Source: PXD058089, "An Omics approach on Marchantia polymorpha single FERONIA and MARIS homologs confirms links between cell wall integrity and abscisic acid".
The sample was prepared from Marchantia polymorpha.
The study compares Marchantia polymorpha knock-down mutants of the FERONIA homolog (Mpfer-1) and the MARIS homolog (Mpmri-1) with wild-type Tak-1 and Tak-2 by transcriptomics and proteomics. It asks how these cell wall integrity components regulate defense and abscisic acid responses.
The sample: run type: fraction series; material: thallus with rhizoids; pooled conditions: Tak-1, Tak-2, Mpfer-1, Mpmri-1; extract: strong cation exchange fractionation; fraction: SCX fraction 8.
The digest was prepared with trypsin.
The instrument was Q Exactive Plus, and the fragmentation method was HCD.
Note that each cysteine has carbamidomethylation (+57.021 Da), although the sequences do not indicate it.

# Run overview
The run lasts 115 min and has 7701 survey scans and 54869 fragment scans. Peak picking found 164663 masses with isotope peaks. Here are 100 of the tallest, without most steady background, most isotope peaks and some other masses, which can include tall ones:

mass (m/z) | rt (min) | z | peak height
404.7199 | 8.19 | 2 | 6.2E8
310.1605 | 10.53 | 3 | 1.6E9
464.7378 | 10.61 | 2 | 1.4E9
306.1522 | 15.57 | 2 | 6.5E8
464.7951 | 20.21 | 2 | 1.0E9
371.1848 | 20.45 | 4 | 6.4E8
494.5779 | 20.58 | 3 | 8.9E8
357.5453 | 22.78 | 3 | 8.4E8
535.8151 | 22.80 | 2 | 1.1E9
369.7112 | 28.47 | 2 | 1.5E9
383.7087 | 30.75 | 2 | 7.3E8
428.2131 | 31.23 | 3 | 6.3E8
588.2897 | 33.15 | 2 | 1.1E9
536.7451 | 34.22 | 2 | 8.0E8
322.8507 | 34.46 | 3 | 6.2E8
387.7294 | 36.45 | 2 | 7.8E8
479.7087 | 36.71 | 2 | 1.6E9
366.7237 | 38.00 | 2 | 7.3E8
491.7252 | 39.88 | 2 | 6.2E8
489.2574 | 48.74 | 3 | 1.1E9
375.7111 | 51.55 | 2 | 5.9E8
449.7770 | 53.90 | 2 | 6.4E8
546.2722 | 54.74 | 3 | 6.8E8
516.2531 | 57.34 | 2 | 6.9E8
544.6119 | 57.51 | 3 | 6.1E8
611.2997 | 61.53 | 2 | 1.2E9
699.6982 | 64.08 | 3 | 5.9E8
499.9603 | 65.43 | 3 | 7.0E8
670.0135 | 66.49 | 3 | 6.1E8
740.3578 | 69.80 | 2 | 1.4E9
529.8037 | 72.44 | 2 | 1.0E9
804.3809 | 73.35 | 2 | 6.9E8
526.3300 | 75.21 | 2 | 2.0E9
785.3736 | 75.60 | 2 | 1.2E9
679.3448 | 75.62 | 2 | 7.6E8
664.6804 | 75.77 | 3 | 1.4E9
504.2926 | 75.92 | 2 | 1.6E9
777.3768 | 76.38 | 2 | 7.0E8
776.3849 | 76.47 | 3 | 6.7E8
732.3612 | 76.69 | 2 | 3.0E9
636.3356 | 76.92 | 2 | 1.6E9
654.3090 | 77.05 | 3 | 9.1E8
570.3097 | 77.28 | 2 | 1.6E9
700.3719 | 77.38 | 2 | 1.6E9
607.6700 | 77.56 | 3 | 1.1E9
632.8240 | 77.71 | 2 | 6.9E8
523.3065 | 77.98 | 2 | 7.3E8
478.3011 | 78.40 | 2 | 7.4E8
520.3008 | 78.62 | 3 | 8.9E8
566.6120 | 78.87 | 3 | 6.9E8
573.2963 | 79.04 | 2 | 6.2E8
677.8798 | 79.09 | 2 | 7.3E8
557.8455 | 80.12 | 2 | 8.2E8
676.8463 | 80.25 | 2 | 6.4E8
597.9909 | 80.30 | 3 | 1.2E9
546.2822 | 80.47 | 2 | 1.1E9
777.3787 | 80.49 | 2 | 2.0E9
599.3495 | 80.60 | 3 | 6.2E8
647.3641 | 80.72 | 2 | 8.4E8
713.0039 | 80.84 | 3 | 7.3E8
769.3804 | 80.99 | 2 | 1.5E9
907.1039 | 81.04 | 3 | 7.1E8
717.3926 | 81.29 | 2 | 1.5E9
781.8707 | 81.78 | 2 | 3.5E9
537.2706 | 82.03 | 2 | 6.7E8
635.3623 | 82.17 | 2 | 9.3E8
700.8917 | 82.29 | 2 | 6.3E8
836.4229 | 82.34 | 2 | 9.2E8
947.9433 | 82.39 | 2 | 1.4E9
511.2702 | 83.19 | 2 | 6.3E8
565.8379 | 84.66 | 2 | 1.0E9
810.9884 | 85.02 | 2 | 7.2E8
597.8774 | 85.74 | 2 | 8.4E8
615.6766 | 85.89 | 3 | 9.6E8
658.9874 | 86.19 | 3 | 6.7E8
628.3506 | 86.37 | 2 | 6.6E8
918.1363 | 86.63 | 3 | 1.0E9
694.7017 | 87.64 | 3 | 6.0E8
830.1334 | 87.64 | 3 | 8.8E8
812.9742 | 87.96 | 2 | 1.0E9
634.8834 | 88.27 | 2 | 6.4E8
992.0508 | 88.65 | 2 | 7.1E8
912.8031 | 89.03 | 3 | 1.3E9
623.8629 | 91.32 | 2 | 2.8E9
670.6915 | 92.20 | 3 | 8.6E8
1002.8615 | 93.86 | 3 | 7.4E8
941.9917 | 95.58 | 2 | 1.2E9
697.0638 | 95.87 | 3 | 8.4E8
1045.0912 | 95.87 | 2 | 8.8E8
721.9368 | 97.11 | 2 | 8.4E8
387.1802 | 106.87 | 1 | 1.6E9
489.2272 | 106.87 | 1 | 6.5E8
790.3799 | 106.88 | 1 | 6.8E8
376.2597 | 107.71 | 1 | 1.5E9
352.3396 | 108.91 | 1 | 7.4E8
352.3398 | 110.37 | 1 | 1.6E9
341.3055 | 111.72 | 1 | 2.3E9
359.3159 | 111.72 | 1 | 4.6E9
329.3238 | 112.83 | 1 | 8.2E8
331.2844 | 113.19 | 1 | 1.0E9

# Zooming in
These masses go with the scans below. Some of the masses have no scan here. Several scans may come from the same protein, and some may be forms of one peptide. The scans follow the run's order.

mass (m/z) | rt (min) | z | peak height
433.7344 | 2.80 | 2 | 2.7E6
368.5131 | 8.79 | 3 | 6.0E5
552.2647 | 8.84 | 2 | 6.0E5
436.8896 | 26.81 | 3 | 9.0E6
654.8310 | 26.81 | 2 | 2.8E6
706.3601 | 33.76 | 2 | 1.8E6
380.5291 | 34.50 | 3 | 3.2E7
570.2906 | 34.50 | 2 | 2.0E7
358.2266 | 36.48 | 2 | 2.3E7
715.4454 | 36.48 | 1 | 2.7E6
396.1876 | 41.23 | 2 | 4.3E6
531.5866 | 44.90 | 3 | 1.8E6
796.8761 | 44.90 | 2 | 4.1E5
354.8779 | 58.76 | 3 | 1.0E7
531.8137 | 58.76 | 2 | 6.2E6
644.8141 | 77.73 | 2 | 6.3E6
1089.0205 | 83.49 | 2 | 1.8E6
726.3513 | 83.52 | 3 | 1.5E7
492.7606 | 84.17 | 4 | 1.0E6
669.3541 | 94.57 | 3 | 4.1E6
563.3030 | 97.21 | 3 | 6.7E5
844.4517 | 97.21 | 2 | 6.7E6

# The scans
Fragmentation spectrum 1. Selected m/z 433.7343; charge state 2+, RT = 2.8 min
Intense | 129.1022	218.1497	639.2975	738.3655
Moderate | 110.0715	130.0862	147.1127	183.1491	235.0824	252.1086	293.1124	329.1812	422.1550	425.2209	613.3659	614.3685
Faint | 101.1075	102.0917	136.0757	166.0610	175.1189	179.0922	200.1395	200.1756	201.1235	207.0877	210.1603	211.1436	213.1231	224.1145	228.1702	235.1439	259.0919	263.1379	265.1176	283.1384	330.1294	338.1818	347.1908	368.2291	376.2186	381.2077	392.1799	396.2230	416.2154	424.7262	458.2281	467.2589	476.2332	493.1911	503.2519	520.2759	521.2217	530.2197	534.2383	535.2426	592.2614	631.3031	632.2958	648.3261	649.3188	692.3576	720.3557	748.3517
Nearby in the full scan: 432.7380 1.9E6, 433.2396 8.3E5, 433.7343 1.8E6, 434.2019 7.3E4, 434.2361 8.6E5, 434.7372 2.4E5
Matched peaks:
a1 101.11
y1-H2O 129.10
y1-NH3 130.09
Imm-Y 136.08
y1 147.11
y2-H2O 200.14
a2 200.18
y2-NH3 201.12
b2-H2O 210.16
b2-NH3 211.14
y2 218.15
b2 228.17
internal VY-CO 235.14
internal EE 259.09
internal VY 263.14
internal YE-CO 265.12
internal YE 293.11
y3-H2O 329.18
internal EEA 330.13
y3 347.19
internal VYE 392.18
internal YEE 422.16
precursor-H2O(2+) 424.73
precursor-NH3(2+) 425.22
y4-H2O 458.23
y4 476.23
internal YEEA 493.19
b4-NH3 503.25
b4 520.28
internal VYEE 521.22
b5-H2O 631.30
b5-NH3 632.30
y5 639.30
b5 649.32
a6 692.36
b6 720.36
y6 738.37
Proposed peptides:
- KVYEEAK, near certain, 99%

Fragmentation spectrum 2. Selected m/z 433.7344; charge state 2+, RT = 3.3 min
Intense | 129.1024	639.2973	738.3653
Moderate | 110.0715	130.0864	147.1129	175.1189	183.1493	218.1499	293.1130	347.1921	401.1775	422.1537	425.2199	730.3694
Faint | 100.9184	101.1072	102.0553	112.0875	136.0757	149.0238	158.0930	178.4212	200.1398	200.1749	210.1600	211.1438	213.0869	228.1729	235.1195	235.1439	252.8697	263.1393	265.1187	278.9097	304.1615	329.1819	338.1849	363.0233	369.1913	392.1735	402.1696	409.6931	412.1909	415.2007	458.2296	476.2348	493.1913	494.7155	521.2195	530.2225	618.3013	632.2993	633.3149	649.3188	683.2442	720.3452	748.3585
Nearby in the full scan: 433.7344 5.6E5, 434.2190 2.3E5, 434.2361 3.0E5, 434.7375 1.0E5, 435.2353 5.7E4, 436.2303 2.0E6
The same precursor as scan 1. Shared peaks include that scan's b2, b5, y1, y2, y3, y4, y5 and y6.
Matched peaks:
a1 101.11
Imm-E 102.06
y1-H2O 129.10
y1-NH3 130.09
Imm-Y 136.08
y1 147.11
y2-H2O 200.14
a2 200.17
b2-H2O 210.16
b2-NH3 211.14
y2 218.15
b2 228.17
internal VY-CO 235.14
internal VY 263.14
internal YE-CO 265.12
internal YE 293.11
y3-H2O 329.18
y3 347.19
internal YEE 422.15
precursor-NH3(2+) 425.22
y4 476.23
internal YEEA 493.19
y5 639.30
b5 649.32
y6 738.37
Proposed peptides:
- KVYEEAK, near certain, 99%

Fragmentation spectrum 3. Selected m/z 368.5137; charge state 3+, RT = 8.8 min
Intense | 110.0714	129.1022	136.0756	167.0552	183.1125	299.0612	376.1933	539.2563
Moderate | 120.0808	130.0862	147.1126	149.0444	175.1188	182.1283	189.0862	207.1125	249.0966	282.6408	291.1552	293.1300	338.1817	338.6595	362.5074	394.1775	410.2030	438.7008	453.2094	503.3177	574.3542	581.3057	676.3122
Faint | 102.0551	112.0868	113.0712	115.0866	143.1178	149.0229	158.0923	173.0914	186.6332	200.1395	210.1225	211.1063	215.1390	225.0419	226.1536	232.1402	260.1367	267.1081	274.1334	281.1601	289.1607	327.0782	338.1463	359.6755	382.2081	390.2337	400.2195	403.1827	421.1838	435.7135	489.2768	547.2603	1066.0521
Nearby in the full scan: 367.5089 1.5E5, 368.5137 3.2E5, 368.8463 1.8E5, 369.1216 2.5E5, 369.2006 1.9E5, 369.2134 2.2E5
Matched peaks:
Imm-E 102.06
Imm-H 110.07
Imm-R-NH3 112.09
Imm-Y 136.08
y1-NH3 158.09
y1 175.12
a2 200.14
b2-H2O 210.12
b2-NH3 211.11
b5-H2O(2+) 274.13
b3-H2O 281.16
y2 289.16
internal AEH 338.15
y5(2+) 338.66
precursor-H2O(3+) 362.51
y3 376.19
y6-H2O(2+) 394.18
y6(2+) 403.18
b4-H2O 410.20
y7(2+) 438.70
y4 539.26
b5-H2O 547.26
y5 676.31
Proposed peptides:
- QVAEHYSNR, near certain, 99%

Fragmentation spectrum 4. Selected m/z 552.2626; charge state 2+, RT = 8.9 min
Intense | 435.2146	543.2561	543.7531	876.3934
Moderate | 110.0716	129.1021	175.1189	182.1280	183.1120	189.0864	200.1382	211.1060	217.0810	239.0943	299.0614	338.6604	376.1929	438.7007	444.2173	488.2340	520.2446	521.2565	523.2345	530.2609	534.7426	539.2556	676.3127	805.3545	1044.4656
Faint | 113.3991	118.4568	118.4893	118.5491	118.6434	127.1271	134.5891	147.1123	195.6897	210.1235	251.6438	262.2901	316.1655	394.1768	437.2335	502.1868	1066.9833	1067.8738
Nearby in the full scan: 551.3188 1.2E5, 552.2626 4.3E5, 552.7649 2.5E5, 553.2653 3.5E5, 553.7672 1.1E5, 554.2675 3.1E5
Same neutral mass as scan 3, at another charge and at about the same time. Recurring here: scan 3's y1, y3, y4, y5, y5(2+) and y7(2+).
Matched peaks:
Imm-H 110.07
y1 175.12
a2 200.14
b2-H2O 210.12
b2-NH3 211.11
y5(2+) 338.66
y3 376.19
y6-H2O(2+) 394.18
y7(2+) 438.70
y8(2+) 488.23
y4 539.26
precursor-H2O(2+) 543.26
precursor-NH3(2+) 543.75
y5 676.31
y6 805.35
y7 876.39
Proposed peptides:
- QVAEHYSNR, near certain, 99%

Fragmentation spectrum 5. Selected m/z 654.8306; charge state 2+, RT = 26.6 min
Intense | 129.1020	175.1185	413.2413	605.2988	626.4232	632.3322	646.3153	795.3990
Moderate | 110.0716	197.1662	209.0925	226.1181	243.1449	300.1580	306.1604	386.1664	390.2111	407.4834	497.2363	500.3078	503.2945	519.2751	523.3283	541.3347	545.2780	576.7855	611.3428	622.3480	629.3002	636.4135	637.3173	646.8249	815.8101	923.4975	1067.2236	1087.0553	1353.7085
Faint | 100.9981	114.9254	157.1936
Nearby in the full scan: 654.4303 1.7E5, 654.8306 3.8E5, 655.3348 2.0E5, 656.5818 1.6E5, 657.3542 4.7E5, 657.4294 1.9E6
Matched peaks:
a2 129.10
y1 175.12
internal NK 243.14
b4 386.17
y3 390.21
b5-NH3 497.24
y4 503.29
y8(2+) 519.28
y9(2+) 576.79
y10(2+) 605.30
y5 632.33
precursor-NH3(2+) 646.32
y6 795.40
y7 923.50
Proposed peptides:
- VGDNKYEISQR, near certain, 99%

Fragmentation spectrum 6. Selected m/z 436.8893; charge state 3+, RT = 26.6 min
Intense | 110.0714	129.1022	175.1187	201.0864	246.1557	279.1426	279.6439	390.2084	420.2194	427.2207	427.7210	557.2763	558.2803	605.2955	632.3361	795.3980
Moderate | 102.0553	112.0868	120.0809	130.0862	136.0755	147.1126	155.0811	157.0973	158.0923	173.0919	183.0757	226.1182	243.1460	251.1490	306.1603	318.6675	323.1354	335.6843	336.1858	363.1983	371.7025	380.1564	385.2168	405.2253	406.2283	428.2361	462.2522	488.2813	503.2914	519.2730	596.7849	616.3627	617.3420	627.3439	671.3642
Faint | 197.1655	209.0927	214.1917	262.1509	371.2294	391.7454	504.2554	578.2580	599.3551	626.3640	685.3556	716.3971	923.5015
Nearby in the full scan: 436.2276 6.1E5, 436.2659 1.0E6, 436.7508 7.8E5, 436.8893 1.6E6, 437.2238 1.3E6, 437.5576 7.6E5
The same neutral mass as scan 5, at another charge and at about the same time. Recurring here: that scan's y1, y3, y4, y5, y6, y7, y8(2+) and y10(2+).
Matched peaks:
Imm-E 102.06
Imm-R-NH3 112.09
a2 129.10
Imm-Y 136.08
b2 157.10
y1-NH3 158.09
y1 175.12
y4-H2O(2+) 243.15
y3 390.21
y7(2+) 462.25
y4 503.29
y8(2+) 519.27
y10-NH3(2+) 596.78
y10(2+) 605.30
y5 632.34
y6 795.40
y7 923.50
Proposed peptides:
- VGDNKYEISQR, near certain, 99%

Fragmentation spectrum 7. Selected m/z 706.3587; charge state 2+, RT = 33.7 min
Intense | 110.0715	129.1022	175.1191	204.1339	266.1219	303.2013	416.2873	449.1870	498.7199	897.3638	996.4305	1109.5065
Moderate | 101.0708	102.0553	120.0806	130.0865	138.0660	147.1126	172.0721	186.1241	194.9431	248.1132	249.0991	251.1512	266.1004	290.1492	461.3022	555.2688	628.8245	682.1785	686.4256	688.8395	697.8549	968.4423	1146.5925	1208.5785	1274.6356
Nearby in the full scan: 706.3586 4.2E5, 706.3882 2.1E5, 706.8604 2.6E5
Matched peaks:
Imm-Q 101.07
Imm-H 110.07
y1-H2O 129.10
y1-NH3 130.09
y1 147.11
internal NG 172.07
y2-H2O 186.12
y2 204.13
b2-H2O 248.11
b2-NH3 249.10
b2 266.12
y3 303.20
y4 416.29
b8(2+) 449.19
b9(2+) 498.72
b10(2+) 555.27
y12-H2O(2+) 628.82
y7 686.43
precursor-NH3(2+) 697.85
b8 897.36
a9 968.44
b9 996.43
b10 1109.51
y11 1146.59
b11 1208.58
y12 1274.64
Proposed peptides:
- HQCNSVNGVLVGK, near certain, 99%

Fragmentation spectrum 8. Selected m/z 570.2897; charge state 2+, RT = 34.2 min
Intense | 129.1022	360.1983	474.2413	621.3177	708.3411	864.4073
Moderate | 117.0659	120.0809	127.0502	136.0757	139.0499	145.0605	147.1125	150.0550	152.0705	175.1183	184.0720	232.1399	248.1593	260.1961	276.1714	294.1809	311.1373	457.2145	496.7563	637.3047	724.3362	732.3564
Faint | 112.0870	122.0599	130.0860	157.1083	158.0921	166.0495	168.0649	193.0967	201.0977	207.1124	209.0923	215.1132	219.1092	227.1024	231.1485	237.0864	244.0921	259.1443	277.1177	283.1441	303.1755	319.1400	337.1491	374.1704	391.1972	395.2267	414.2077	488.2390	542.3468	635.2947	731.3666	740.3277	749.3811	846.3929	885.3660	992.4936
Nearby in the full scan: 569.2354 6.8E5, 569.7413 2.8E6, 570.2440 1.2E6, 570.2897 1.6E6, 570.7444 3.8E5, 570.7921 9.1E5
Matched peaks:
Imm-F 120.08
y1-H2O 129.10
y1-NH3 130.09
y1 147.11
y2 248.16
b2-NH3 259.14
b2 276.17
b3-NH3 374.17
b3 391.20
y3 395.23
b8-H2O(2+) 488.24
y8(2+) 496.76
y5 621.32
y6-H2O 731.37
y6-NH3 732.36
y6 749.38
y7-H2O 846.39
y7 864.41
y8 992.49
Proposed peptides:
- FKDQPEFTK, near certain, 99%

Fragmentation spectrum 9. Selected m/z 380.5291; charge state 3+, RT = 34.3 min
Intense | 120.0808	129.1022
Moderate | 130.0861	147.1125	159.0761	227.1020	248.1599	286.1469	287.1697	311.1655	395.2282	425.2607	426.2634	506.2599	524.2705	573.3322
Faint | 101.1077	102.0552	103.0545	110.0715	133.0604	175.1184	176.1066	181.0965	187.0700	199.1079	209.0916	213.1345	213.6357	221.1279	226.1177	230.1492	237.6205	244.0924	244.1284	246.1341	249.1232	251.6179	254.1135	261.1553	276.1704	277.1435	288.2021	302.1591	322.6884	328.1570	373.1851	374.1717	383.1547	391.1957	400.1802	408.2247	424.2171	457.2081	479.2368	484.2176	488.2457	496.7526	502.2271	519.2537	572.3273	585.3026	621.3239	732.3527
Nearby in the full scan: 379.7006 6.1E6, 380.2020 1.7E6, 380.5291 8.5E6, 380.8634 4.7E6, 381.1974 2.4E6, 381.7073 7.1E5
Same neutral mass as scan 8, at another charge and at about the same time. Shared peaks include scan 8's b2, b3, y1, y2, y3, y5 and y8(2+).
Matched peaks:
Imm-K 101.11
Imm-E 102.06
Imm-F 120.08
y1-H2O 129.10
y1-NH3 130.09
y1 147.11
internal PE-CO 199.11
internal PE-H2O 209.09
internal FT-CO 221.13
internal QP 226.12
internal PE 227.10
y2-H2O 230.15
internal DQ 244.09
internal KD 244.13
y2 248.16
internal FT 249.12
b4-NH3(2+) 251.62
b2 276.17
y5-H2O(2+) 302.16
y5(2+) 311.17
b3-NH3 374.17
b3 391.20
y3 395.23
y8-NH3(2+) 488.25
y8(2+) 496.75
b4-NH3 502.23
y4-H2O 506.26
b4 519.25
y4 524.27
y5 621.32
y6-NH3 732.35
Proposed peptides:
- FKDQPEFTK, near certain, 99%

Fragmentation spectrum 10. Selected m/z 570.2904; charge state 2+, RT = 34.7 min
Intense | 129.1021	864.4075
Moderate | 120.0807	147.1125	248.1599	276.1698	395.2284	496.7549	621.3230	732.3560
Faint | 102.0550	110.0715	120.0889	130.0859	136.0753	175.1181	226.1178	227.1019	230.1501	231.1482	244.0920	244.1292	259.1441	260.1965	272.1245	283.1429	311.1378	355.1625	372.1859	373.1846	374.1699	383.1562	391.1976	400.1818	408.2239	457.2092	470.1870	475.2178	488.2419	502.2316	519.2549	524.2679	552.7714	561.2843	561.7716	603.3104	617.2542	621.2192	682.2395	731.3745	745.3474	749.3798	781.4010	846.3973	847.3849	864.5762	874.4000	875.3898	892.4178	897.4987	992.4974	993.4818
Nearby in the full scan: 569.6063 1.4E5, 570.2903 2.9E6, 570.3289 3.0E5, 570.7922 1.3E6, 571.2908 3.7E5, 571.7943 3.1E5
The same neutral mass as scan 9, in a different charge state and at about the same time. Recurring here: scan 9's b3, b4, y1, y2, y3, y4, y5 and y8(2+).
Matched peaks:
Imm-E 102.06
Imm-F 120.08
y1-H2O 129.10
y1-NH3 130.09
y1 147.11
internal QP 226.12
internal PE 227.10
y2-H2O 230.15
internal DQ 244.09
internal KD 244.13
y2 248.16
b2-NH3 259.14
b2 276.17
internal QPE 355.16
internal KDQ 372.19
b3-NH3 374.17
b3 391.20
y3 395.23
internal DQPE 470.19
internal PEFT 475.22
y8-NH3(2+) 488.24
y8(2+) 496.75
b4-NH3 502.23
b4 519.25
y4 524.27
precursor-H2O(2+) 561.28
precursor-NH3(2+) 561.77
y5-H2O 603.31
y5 621.32
y6-H2O 731.37
y6-NH3 732.36
b6 745.35
y6 749.38
y7-H2O 846.40
y7-NH3 847.38
y7 864.41
b7-H2O 874.40
b7-NH3 875.39
b7 892.42
y8 992.50
Proposed peptides:
- FKDQPEFTK, near certain, 99%

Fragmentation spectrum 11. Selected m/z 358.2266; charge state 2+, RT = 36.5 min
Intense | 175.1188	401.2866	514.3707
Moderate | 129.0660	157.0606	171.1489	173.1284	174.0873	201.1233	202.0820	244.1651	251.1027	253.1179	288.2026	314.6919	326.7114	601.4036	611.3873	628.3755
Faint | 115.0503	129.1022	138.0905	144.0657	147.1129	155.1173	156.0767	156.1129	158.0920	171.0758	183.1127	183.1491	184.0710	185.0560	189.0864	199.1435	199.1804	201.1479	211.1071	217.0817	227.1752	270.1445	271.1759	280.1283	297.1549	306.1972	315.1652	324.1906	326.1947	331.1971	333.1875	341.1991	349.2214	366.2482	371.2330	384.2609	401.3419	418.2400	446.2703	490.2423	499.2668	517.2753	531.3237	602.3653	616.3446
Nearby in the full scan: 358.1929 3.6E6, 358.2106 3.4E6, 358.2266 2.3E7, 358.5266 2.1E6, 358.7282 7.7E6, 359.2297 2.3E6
Matched peaks:
b2 115.05
y1-NH3 158.09
internal SL-CO 173.13
a3 174.09
y1 175.12
internal SL-H2O 183.11
b3-H2O 184.07
internal LI-CO 199.18
internal SL 201.12
b3 202.08
internal LI 227.18
y2-NH3 271.18
y2 288.20
b4-H2O 297.15
b4 315.17
precursor-H2O(2+) 349.22
y3-NH3 384.26
y3 401.29
y4 514.37
y5 601.40
Proposed peptides:
- GGSLILR, near certain, 99%

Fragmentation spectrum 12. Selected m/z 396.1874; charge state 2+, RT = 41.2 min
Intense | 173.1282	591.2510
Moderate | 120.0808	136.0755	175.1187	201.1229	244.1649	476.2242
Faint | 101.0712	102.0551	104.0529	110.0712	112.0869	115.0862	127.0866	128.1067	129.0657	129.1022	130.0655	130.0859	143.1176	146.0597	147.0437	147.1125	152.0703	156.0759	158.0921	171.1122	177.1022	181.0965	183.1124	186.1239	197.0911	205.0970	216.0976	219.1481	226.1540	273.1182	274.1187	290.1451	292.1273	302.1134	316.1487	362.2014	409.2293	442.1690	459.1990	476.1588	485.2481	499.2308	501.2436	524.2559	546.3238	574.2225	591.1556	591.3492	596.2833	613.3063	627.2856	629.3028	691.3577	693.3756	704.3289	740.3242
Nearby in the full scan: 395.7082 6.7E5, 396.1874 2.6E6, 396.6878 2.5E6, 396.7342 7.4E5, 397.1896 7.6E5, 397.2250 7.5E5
Matched peaks: no ion series assigned
Proposed peptides: not identified

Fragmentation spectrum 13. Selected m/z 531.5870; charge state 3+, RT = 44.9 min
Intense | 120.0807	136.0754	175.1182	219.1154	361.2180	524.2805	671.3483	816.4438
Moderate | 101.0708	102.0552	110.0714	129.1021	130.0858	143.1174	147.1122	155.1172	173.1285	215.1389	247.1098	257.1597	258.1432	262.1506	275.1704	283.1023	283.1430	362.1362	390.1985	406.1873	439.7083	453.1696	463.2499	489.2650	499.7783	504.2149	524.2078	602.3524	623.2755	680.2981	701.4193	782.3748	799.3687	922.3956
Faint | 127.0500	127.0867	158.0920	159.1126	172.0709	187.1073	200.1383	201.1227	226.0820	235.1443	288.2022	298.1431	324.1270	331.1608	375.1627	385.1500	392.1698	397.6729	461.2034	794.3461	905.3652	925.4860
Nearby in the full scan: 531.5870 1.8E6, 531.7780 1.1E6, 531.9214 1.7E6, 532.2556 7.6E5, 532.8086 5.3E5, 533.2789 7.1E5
Matched peaks:
Imm-Q 101.07
Imm-E 102.06
Imm-H 110.07
Imm-F 120.08
Imm-Y 136.08
y1-NH3 158.09
internal VS-CO 159.11
internal GN 172.07
y1 175.12
internal VS 187.11
y2 262.15
b3 324.13
y3 361.22
b8(2+) 397.67
b4 453.17
b5 524.21
y4 524.28
b6 623.28
y5 671.35
b7 680.30
y6-NH3 782.37
b8 794.35
b9-NH3 905.37
b9 922.40
Proposed peptides:
- GEHEAVGNQFYVSR, near certain, 99%

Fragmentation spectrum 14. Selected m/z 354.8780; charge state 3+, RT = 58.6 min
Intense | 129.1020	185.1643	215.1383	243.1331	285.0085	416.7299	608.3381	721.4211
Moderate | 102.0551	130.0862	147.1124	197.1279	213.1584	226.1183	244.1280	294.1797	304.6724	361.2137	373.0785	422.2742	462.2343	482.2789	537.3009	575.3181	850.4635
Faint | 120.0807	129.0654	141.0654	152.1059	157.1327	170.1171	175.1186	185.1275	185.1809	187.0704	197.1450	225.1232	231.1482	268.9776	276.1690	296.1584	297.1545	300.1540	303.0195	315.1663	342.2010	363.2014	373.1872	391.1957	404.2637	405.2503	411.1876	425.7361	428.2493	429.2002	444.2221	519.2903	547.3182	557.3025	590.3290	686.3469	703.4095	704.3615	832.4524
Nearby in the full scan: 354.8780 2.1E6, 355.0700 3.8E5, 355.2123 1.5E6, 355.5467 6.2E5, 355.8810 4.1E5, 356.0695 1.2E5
Matched peaks:
Imm-E 102.06
Imm-F 120.08
y1-H2O 129.10
y1-NH3 130.09
y1 147.11
internal LA-CO 157.13
internal LA 185.13
a2 185.16
internal AD 187.07
b2 213.16
internal LE-CO 215.14
internal LE-H2O 225.12
internal LE 243.13
internal DK 244.13
y2-H2O 276.17
y2 294.18
y5-NH3(2+) 296.16
internal LAD 300.15
y5(2+) 304.67
internal ADK 315.17
b3 342.20
y6(2+) 361.21
internal DKF 391.20
y3-H2O 404.26
y3-NH3 405.25
y7-H2O(2+) 416.73
y3 422.27
y7(2+) 425.74
internal LADK 428.25
internal ADKF 462.23
y8(2+) 482.28
y4-H2O 519.29
y4 537.30
y5-H2O 590.33
y5 608.34
y6-H2O 703.41
y6 721.42
y7-H2O 832.45
y7 850.46
Proposed peptides:
- VLELADKFK, near certain, 99%

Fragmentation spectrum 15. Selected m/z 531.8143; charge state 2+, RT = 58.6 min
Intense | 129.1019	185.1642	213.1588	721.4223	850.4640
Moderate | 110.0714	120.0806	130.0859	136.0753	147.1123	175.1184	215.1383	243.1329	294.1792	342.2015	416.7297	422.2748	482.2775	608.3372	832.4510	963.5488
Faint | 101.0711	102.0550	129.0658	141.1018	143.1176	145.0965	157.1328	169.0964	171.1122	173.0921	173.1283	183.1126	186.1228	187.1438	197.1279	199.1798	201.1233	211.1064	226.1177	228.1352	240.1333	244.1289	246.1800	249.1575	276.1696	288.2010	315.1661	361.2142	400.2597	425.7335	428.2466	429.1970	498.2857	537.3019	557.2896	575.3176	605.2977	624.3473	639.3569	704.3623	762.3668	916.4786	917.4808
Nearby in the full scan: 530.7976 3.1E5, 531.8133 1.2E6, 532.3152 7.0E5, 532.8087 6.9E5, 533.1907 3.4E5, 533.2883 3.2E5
The same neutral mass as scan 14, at another charge and at about the same time. Shared peaks include scan 14's y3, y4, y5, y6, y6(2+), y7, y7(2+) and y8(2+).
Matched peaks:
Imm-E 102.06
Imm-F 120.08
y1-H2O 129.10
y1-NH3 130.09
y1 147.11
a2 185.16
b2 213.16
internal LE-CO 215.14
internal LE 243.13
internal DK 244.13
y2-H2O 276.17
y2 294.18
internal ADK 315.17
b3 342.20
y6(2+) 361.21
y7-H2O(2+) 416.73
y3 422.27
y7(2+) 425.73
internal LADK 428.25
internal ELAD 429.20
y8(2+) 482.28
y4 537.30
y5 608.34
y6 721.42
y7-H2O 832.45
y7 850.46
y8 963.55
Proposed peptides:
- VLELADKFK, near certain, 99%

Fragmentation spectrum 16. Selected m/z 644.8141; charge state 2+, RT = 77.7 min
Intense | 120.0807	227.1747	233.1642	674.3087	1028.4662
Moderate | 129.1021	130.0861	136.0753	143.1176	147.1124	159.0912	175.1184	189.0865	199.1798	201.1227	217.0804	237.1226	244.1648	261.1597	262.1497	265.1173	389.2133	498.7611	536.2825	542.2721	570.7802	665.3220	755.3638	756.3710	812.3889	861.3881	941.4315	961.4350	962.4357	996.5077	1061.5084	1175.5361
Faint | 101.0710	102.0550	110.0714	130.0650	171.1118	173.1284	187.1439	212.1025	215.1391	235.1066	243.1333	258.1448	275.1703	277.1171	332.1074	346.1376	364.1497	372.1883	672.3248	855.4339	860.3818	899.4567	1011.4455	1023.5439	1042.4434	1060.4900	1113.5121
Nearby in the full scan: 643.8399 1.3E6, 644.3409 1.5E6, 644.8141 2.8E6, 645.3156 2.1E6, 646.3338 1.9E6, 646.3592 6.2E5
Matched peaks:
Imm-Q 101.07
Imm-E 102.06
Imm-F 120.08
y1-H2O 129.10
y1-NH3 130.09
y1 147.11
internal SE-CO 189.09
internal SE 217.08
a2 233.16
internal FS 235.11
y2-NH3 258.14
b2 261.16
y2 275.17
internal EF 277.12
internal FSE-H2O 346.14
internal FSE 364.15
y3-NH3 372.19
y3 389.21
y4 536.28
y5 665.32
y6 812.39
y7 941.43
y8-NH3 1011.45
y8 1028.47
y9 1175.54
Proposed peptides:
- LFSEFEFNQK, near certain, 99%

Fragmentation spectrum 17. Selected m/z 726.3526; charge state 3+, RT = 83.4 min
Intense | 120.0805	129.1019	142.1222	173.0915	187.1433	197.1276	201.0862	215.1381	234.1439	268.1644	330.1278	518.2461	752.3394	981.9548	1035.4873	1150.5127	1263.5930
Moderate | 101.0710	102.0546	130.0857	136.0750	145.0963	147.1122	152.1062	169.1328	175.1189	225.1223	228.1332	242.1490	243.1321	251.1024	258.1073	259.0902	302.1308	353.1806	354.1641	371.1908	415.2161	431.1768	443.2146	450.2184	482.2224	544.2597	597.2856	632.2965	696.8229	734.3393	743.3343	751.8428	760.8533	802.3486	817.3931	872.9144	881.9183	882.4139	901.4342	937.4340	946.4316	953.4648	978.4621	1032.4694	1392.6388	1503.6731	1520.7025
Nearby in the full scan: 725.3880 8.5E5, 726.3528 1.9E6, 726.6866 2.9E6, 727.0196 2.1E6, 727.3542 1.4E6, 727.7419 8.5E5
Matched peaks:
Imm-Q 101.07
Imm-E 102.05
Imm-F 120.08
y1-H2O 129.10
y1-NH3 130.09
y1 147.11
y3-H2O(2+) 173.09
a2 187.14
b2-H2O 197.13
internal AE 201.09
b2 215.14
internal EI-H2O 225.12
y2 234.14
internal IQ 242.15
internal EI 243.13
internal QE 258.11
internal EE 259.09
b3-H2O 268.16
internal TAE 302.13
internal AEE 330.13
internal EIQ-H2O 353.18
internal EIQ 371.19
b4 415.22
internal TAEE 431.18
internal AEEI 443.21
y4 450.22
y9(2+) 518.25
b5 544.26
y5 597.29
y11(2+) 632.30
y12(2+) 696.82
y6 734.34
y13-H2O(2+) 751.84
y13-NH3(2+) 752.34
y13(2+) 760.85
y14(2+) 817.39
y15-H2O(2+) 872.91
y15(2+) 881.92
y15(2+)+i 882.41
y16-H2O(2+) 937.43
y16(2+) 946.43
y8 978.46
y17(2+) 981.95
y18(2+) 1032.47
y9 1035.49
y10 1150.51
y11 1263.59
y12 1392.64
y13-NH3 1503.67
y13 1520.70
Proposed peptides:
- LTAEEIQELDGPFHFSESK, near certain, 99%

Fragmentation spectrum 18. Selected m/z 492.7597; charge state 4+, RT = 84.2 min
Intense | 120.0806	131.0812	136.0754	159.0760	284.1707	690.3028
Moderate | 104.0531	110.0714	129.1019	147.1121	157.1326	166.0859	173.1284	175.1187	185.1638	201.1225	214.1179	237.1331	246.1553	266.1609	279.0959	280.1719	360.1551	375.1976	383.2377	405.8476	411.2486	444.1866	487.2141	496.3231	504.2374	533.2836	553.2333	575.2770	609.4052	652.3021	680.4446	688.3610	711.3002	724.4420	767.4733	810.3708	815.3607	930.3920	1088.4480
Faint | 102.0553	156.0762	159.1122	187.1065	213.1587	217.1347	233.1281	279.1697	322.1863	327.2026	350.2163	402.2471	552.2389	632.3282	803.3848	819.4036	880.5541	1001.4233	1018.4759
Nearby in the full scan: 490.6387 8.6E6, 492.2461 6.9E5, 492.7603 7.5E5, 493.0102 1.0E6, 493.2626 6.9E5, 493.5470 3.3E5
Matched peaks:
Imm-H 110.07
y1-H2O 129.10
a2 131.08
Imm-Y 136.08
y1 147.11
b2 159.08
internal LS-CO 173.13
internal LV-CO 185.16
internal LS 201.12
internal LV 213.16
internal VH 237.13
y2-H2O 266.16
internal YD 279.10
y2 284.17
internal LVH 350.22
y3 383.24
b10(2+) 487.21
y4 496.32
b6 553.23
y5 609.41
y6 680.44
b8 711.30
y7 767.47
b9 810.37
y8 880.55
b11 1088.45
Proposed peptides:
- SADAAHSAVYDLSAILVHK, near certain, 99%

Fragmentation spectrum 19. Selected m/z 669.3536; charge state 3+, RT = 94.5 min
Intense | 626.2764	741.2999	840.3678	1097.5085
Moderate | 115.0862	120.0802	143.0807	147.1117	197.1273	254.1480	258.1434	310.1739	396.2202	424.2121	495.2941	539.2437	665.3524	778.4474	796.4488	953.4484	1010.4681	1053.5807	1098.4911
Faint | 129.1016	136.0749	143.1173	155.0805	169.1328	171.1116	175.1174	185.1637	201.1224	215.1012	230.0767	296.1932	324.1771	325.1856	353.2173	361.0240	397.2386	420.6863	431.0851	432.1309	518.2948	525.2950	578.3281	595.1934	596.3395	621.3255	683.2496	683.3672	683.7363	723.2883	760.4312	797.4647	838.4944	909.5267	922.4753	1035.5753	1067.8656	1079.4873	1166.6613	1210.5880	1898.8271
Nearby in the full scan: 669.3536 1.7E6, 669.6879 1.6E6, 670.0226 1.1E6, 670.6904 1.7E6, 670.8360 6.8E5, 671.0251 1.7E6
Matched peaks:
a2 115.09
y1-H2O 129.10
Imm-Y 136.07
b2 143.08
internal GL-CO 143.12
y1 147.11
internal GP 155.08
internal PV-CO 169.13
internal GL 171.11
internal PV 197.13
internal VT 201.12
internal VD 215.10
internal DN 230.08
internal GPV 254.15
internal LSG 258.14
internal PVV 296.19
y2 310.17
internal AGPV 325.19
internal GPVV 353.22
b5 396.22
internal PVVT 397.24
y7(2+) 420.69
y3 424.21
internal DSDN 432.13
b6 495.29
y4 539.24
b7-H2O 578.33
b7 596.34
y5 626.28
b8-H2O 665.35
b8 683.37
y6-H2O 723.29
y6 741.30
b9-H2O 778.45
b9 796.45
y7 840.37
b10 909.53
y8 953.45
y9 1010.47
b12-H2O 1035.58
b12 1053.58
y10-H2O 1079.49
y10 1097.51
b13 1166.66
y11 1210.59
Proposed peptides:
- AAGPVVTSLLSGLVDSDNYK, near certain, 99%

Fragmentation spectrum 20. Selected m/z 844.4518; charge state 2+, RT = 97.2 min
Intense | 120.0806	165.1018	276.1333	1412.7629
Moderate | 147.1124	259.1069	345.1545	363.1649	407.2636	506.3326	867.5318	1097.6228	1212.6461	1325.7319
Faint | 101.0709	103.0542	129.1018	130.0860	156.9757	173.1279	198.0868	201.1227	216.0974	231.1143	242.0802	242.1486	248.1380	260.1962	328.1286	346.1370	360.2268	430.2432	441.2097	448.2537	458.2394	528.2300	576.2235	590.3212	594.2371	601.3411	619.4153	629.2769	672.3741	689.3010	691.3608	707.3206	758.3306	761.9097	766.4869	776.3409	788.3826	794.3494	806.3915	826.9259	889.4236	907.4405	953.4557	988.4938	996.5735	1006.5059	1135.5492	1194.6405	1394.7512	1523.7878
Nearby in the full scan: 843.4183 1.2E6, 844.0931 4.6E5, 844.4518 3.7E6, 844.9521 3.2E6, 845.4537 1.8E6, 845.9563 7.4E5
Matched peaks:
Imm-Q 101.07
Imm-F 120.08
y1-H2O 129.10
y1-NH3 130.09
y1 147.11
internal SI-CO 173.13
internal QS-H2O 198.09
internal SI 201.12
internal QS 216.10
a2 248.14
b2-NH3 259.11
y2 260.20
b2 276.13
b3-H2O 345.15
b3-NH3 346.14
internal FLV 360.23
b3 363.16
y3 407.26
b4-H2O 458.24
y4 506.33
y5 619.42
y13-H2O(2+) 761.91
y6 766.49
y7 867.53
y8 996.57
y9 1097.62
y10-H2O 1194.64
y10 1212.65
y11 1325.73
y12-H2O 1394.75
y12 1412.76
Proposed peptides:
- FQSIDTETFLVFLK, near certain, 99%

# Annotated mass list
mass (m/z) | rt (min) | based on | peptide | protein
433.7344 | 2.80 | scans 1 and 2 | KVYEEAK | Calponin-homology (CH) domain-containing protein (A0A176WTV7)
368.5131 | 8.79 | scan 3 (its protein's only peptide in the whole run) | QVAEHYSNR | mRNA cap guanine-N(7) methyltransferase (A0AAF6BPB4) (rests on one peptide)
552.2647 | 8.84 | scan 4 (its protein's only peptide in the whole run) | QVAEHYSNR | mRNA cap guanine-N(7) methyltransferase (A0AAF6BPB4) (rests on one peptide)
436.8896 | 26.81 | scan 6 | VGDNKYEISQR | MPN domain-containing protein (A0A176WRR5)
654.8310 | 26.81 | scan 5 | VGDNKYEISQR | MPN domain-containing protein (A0A176WRR5)
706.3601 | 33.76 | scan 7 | HQCNSVNGVLVGK | MPN domain-containing protein (A0A176WRR5)
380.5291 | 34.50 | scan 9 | FKDQPEFTK | Calponin-homology (CH) domain-containing protein (A0A176WTV7)
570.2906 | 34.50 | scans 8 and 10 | FKDQPEFTK | Calponin-homology (CH) domain-containing protein (A0A176WTV7)
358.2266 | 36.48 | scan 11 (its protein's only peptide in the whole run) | GGSLILR | Uncharacterized protein (A0A176W6S1) (rests on one peptide)
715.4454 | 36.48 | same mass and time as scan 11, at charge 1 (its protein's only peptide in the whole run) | GGSLILR | Uncharacterized protein (A0A176W6S1) (rests on one peptide)
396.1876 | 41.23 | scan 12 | unknown | -
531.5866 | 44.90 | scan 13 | GEHEAVGNQFYVSR | ubiquitinyl hydrolase 1 (A0A2R6XGL2)
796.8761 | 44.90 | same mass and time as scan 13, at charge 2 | GEHEAVGNQFYVSR | ubiquitinyl hydrolase 1 (A0A2R6XGL2)
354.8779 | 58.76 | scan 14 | VLELADKFK | Calponin-homology (CH) domain-containing protein (A0A176WTV7)
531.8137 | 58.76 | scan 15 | VLELADKFK | Calponin-homology (CH) domain-containing protein (A0A176WTV7)
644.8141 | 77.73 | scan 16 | LFSEFEFNQK | DUF1995 domain-containing protein (A0A176WGM7)
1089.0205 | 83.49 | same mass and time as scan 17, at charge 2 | LTAEEIQELDGPFHFSESK | Calponin-homology (CH) domain-containing protein (A0A176WTV7)
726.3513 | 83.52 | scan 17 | LTAEEIQELDGPFHFSESK | Calponin-homology (CH) domain-containing protein (A0A176WTV7)
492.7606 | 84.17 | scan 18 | SADAAHSAVYDLSAILVHK | ubiquitinyl hydrolase 1 (A0A2R6XGL2)
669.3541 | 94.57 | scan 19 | AAGPVVTSLLSGLVDSDNYK | DUF1995 domain-containing protein (A0A176WGM7)
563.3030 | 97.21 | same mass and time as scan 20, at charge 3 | FQSIDTETFLVFLK | Calponin-homology (CH) domain-containing protein (A0A176WTV7)
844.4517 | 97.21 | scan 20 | FQSIDTETFLVFLK | Calponin-homology (CH) domain-containing protein (A0A176WTV7)

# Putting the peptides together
- Scans 1, 2, 8, 9, 10, 14, 15, 17 and 20: 5 peptides of Calponin-homology (CH) domain-containing protein (AXG93_1154s1670, A0A176WTV7). These scans cover residues 1235-1243, 1294-1307, 1343-1351, 1380-1398 and 1455-1461 of its 1480 residues.
- Scans 5, 6 and 7: 2 peptides of MPN domain-containing protein (AXG93_2782s1180, A0A176WRR5). These scans cover residues 2-12 and 24-36 of its 240 residues.
- Scans 13 and 18: 2 peptides of ubiquitinyl hydrolase 1 (MARPO_0015s0043, A0A2R6XGL2). These scans cover residues 345-363 and 672-685 of its 1345 residues.
- Scans 16 and 19: 2 peptides of DUF1995 domain-containing protein (AXG93_2278s1230, A0A176WGM7). These scans cover residues 208-227 and 381-390 of its 394 residues.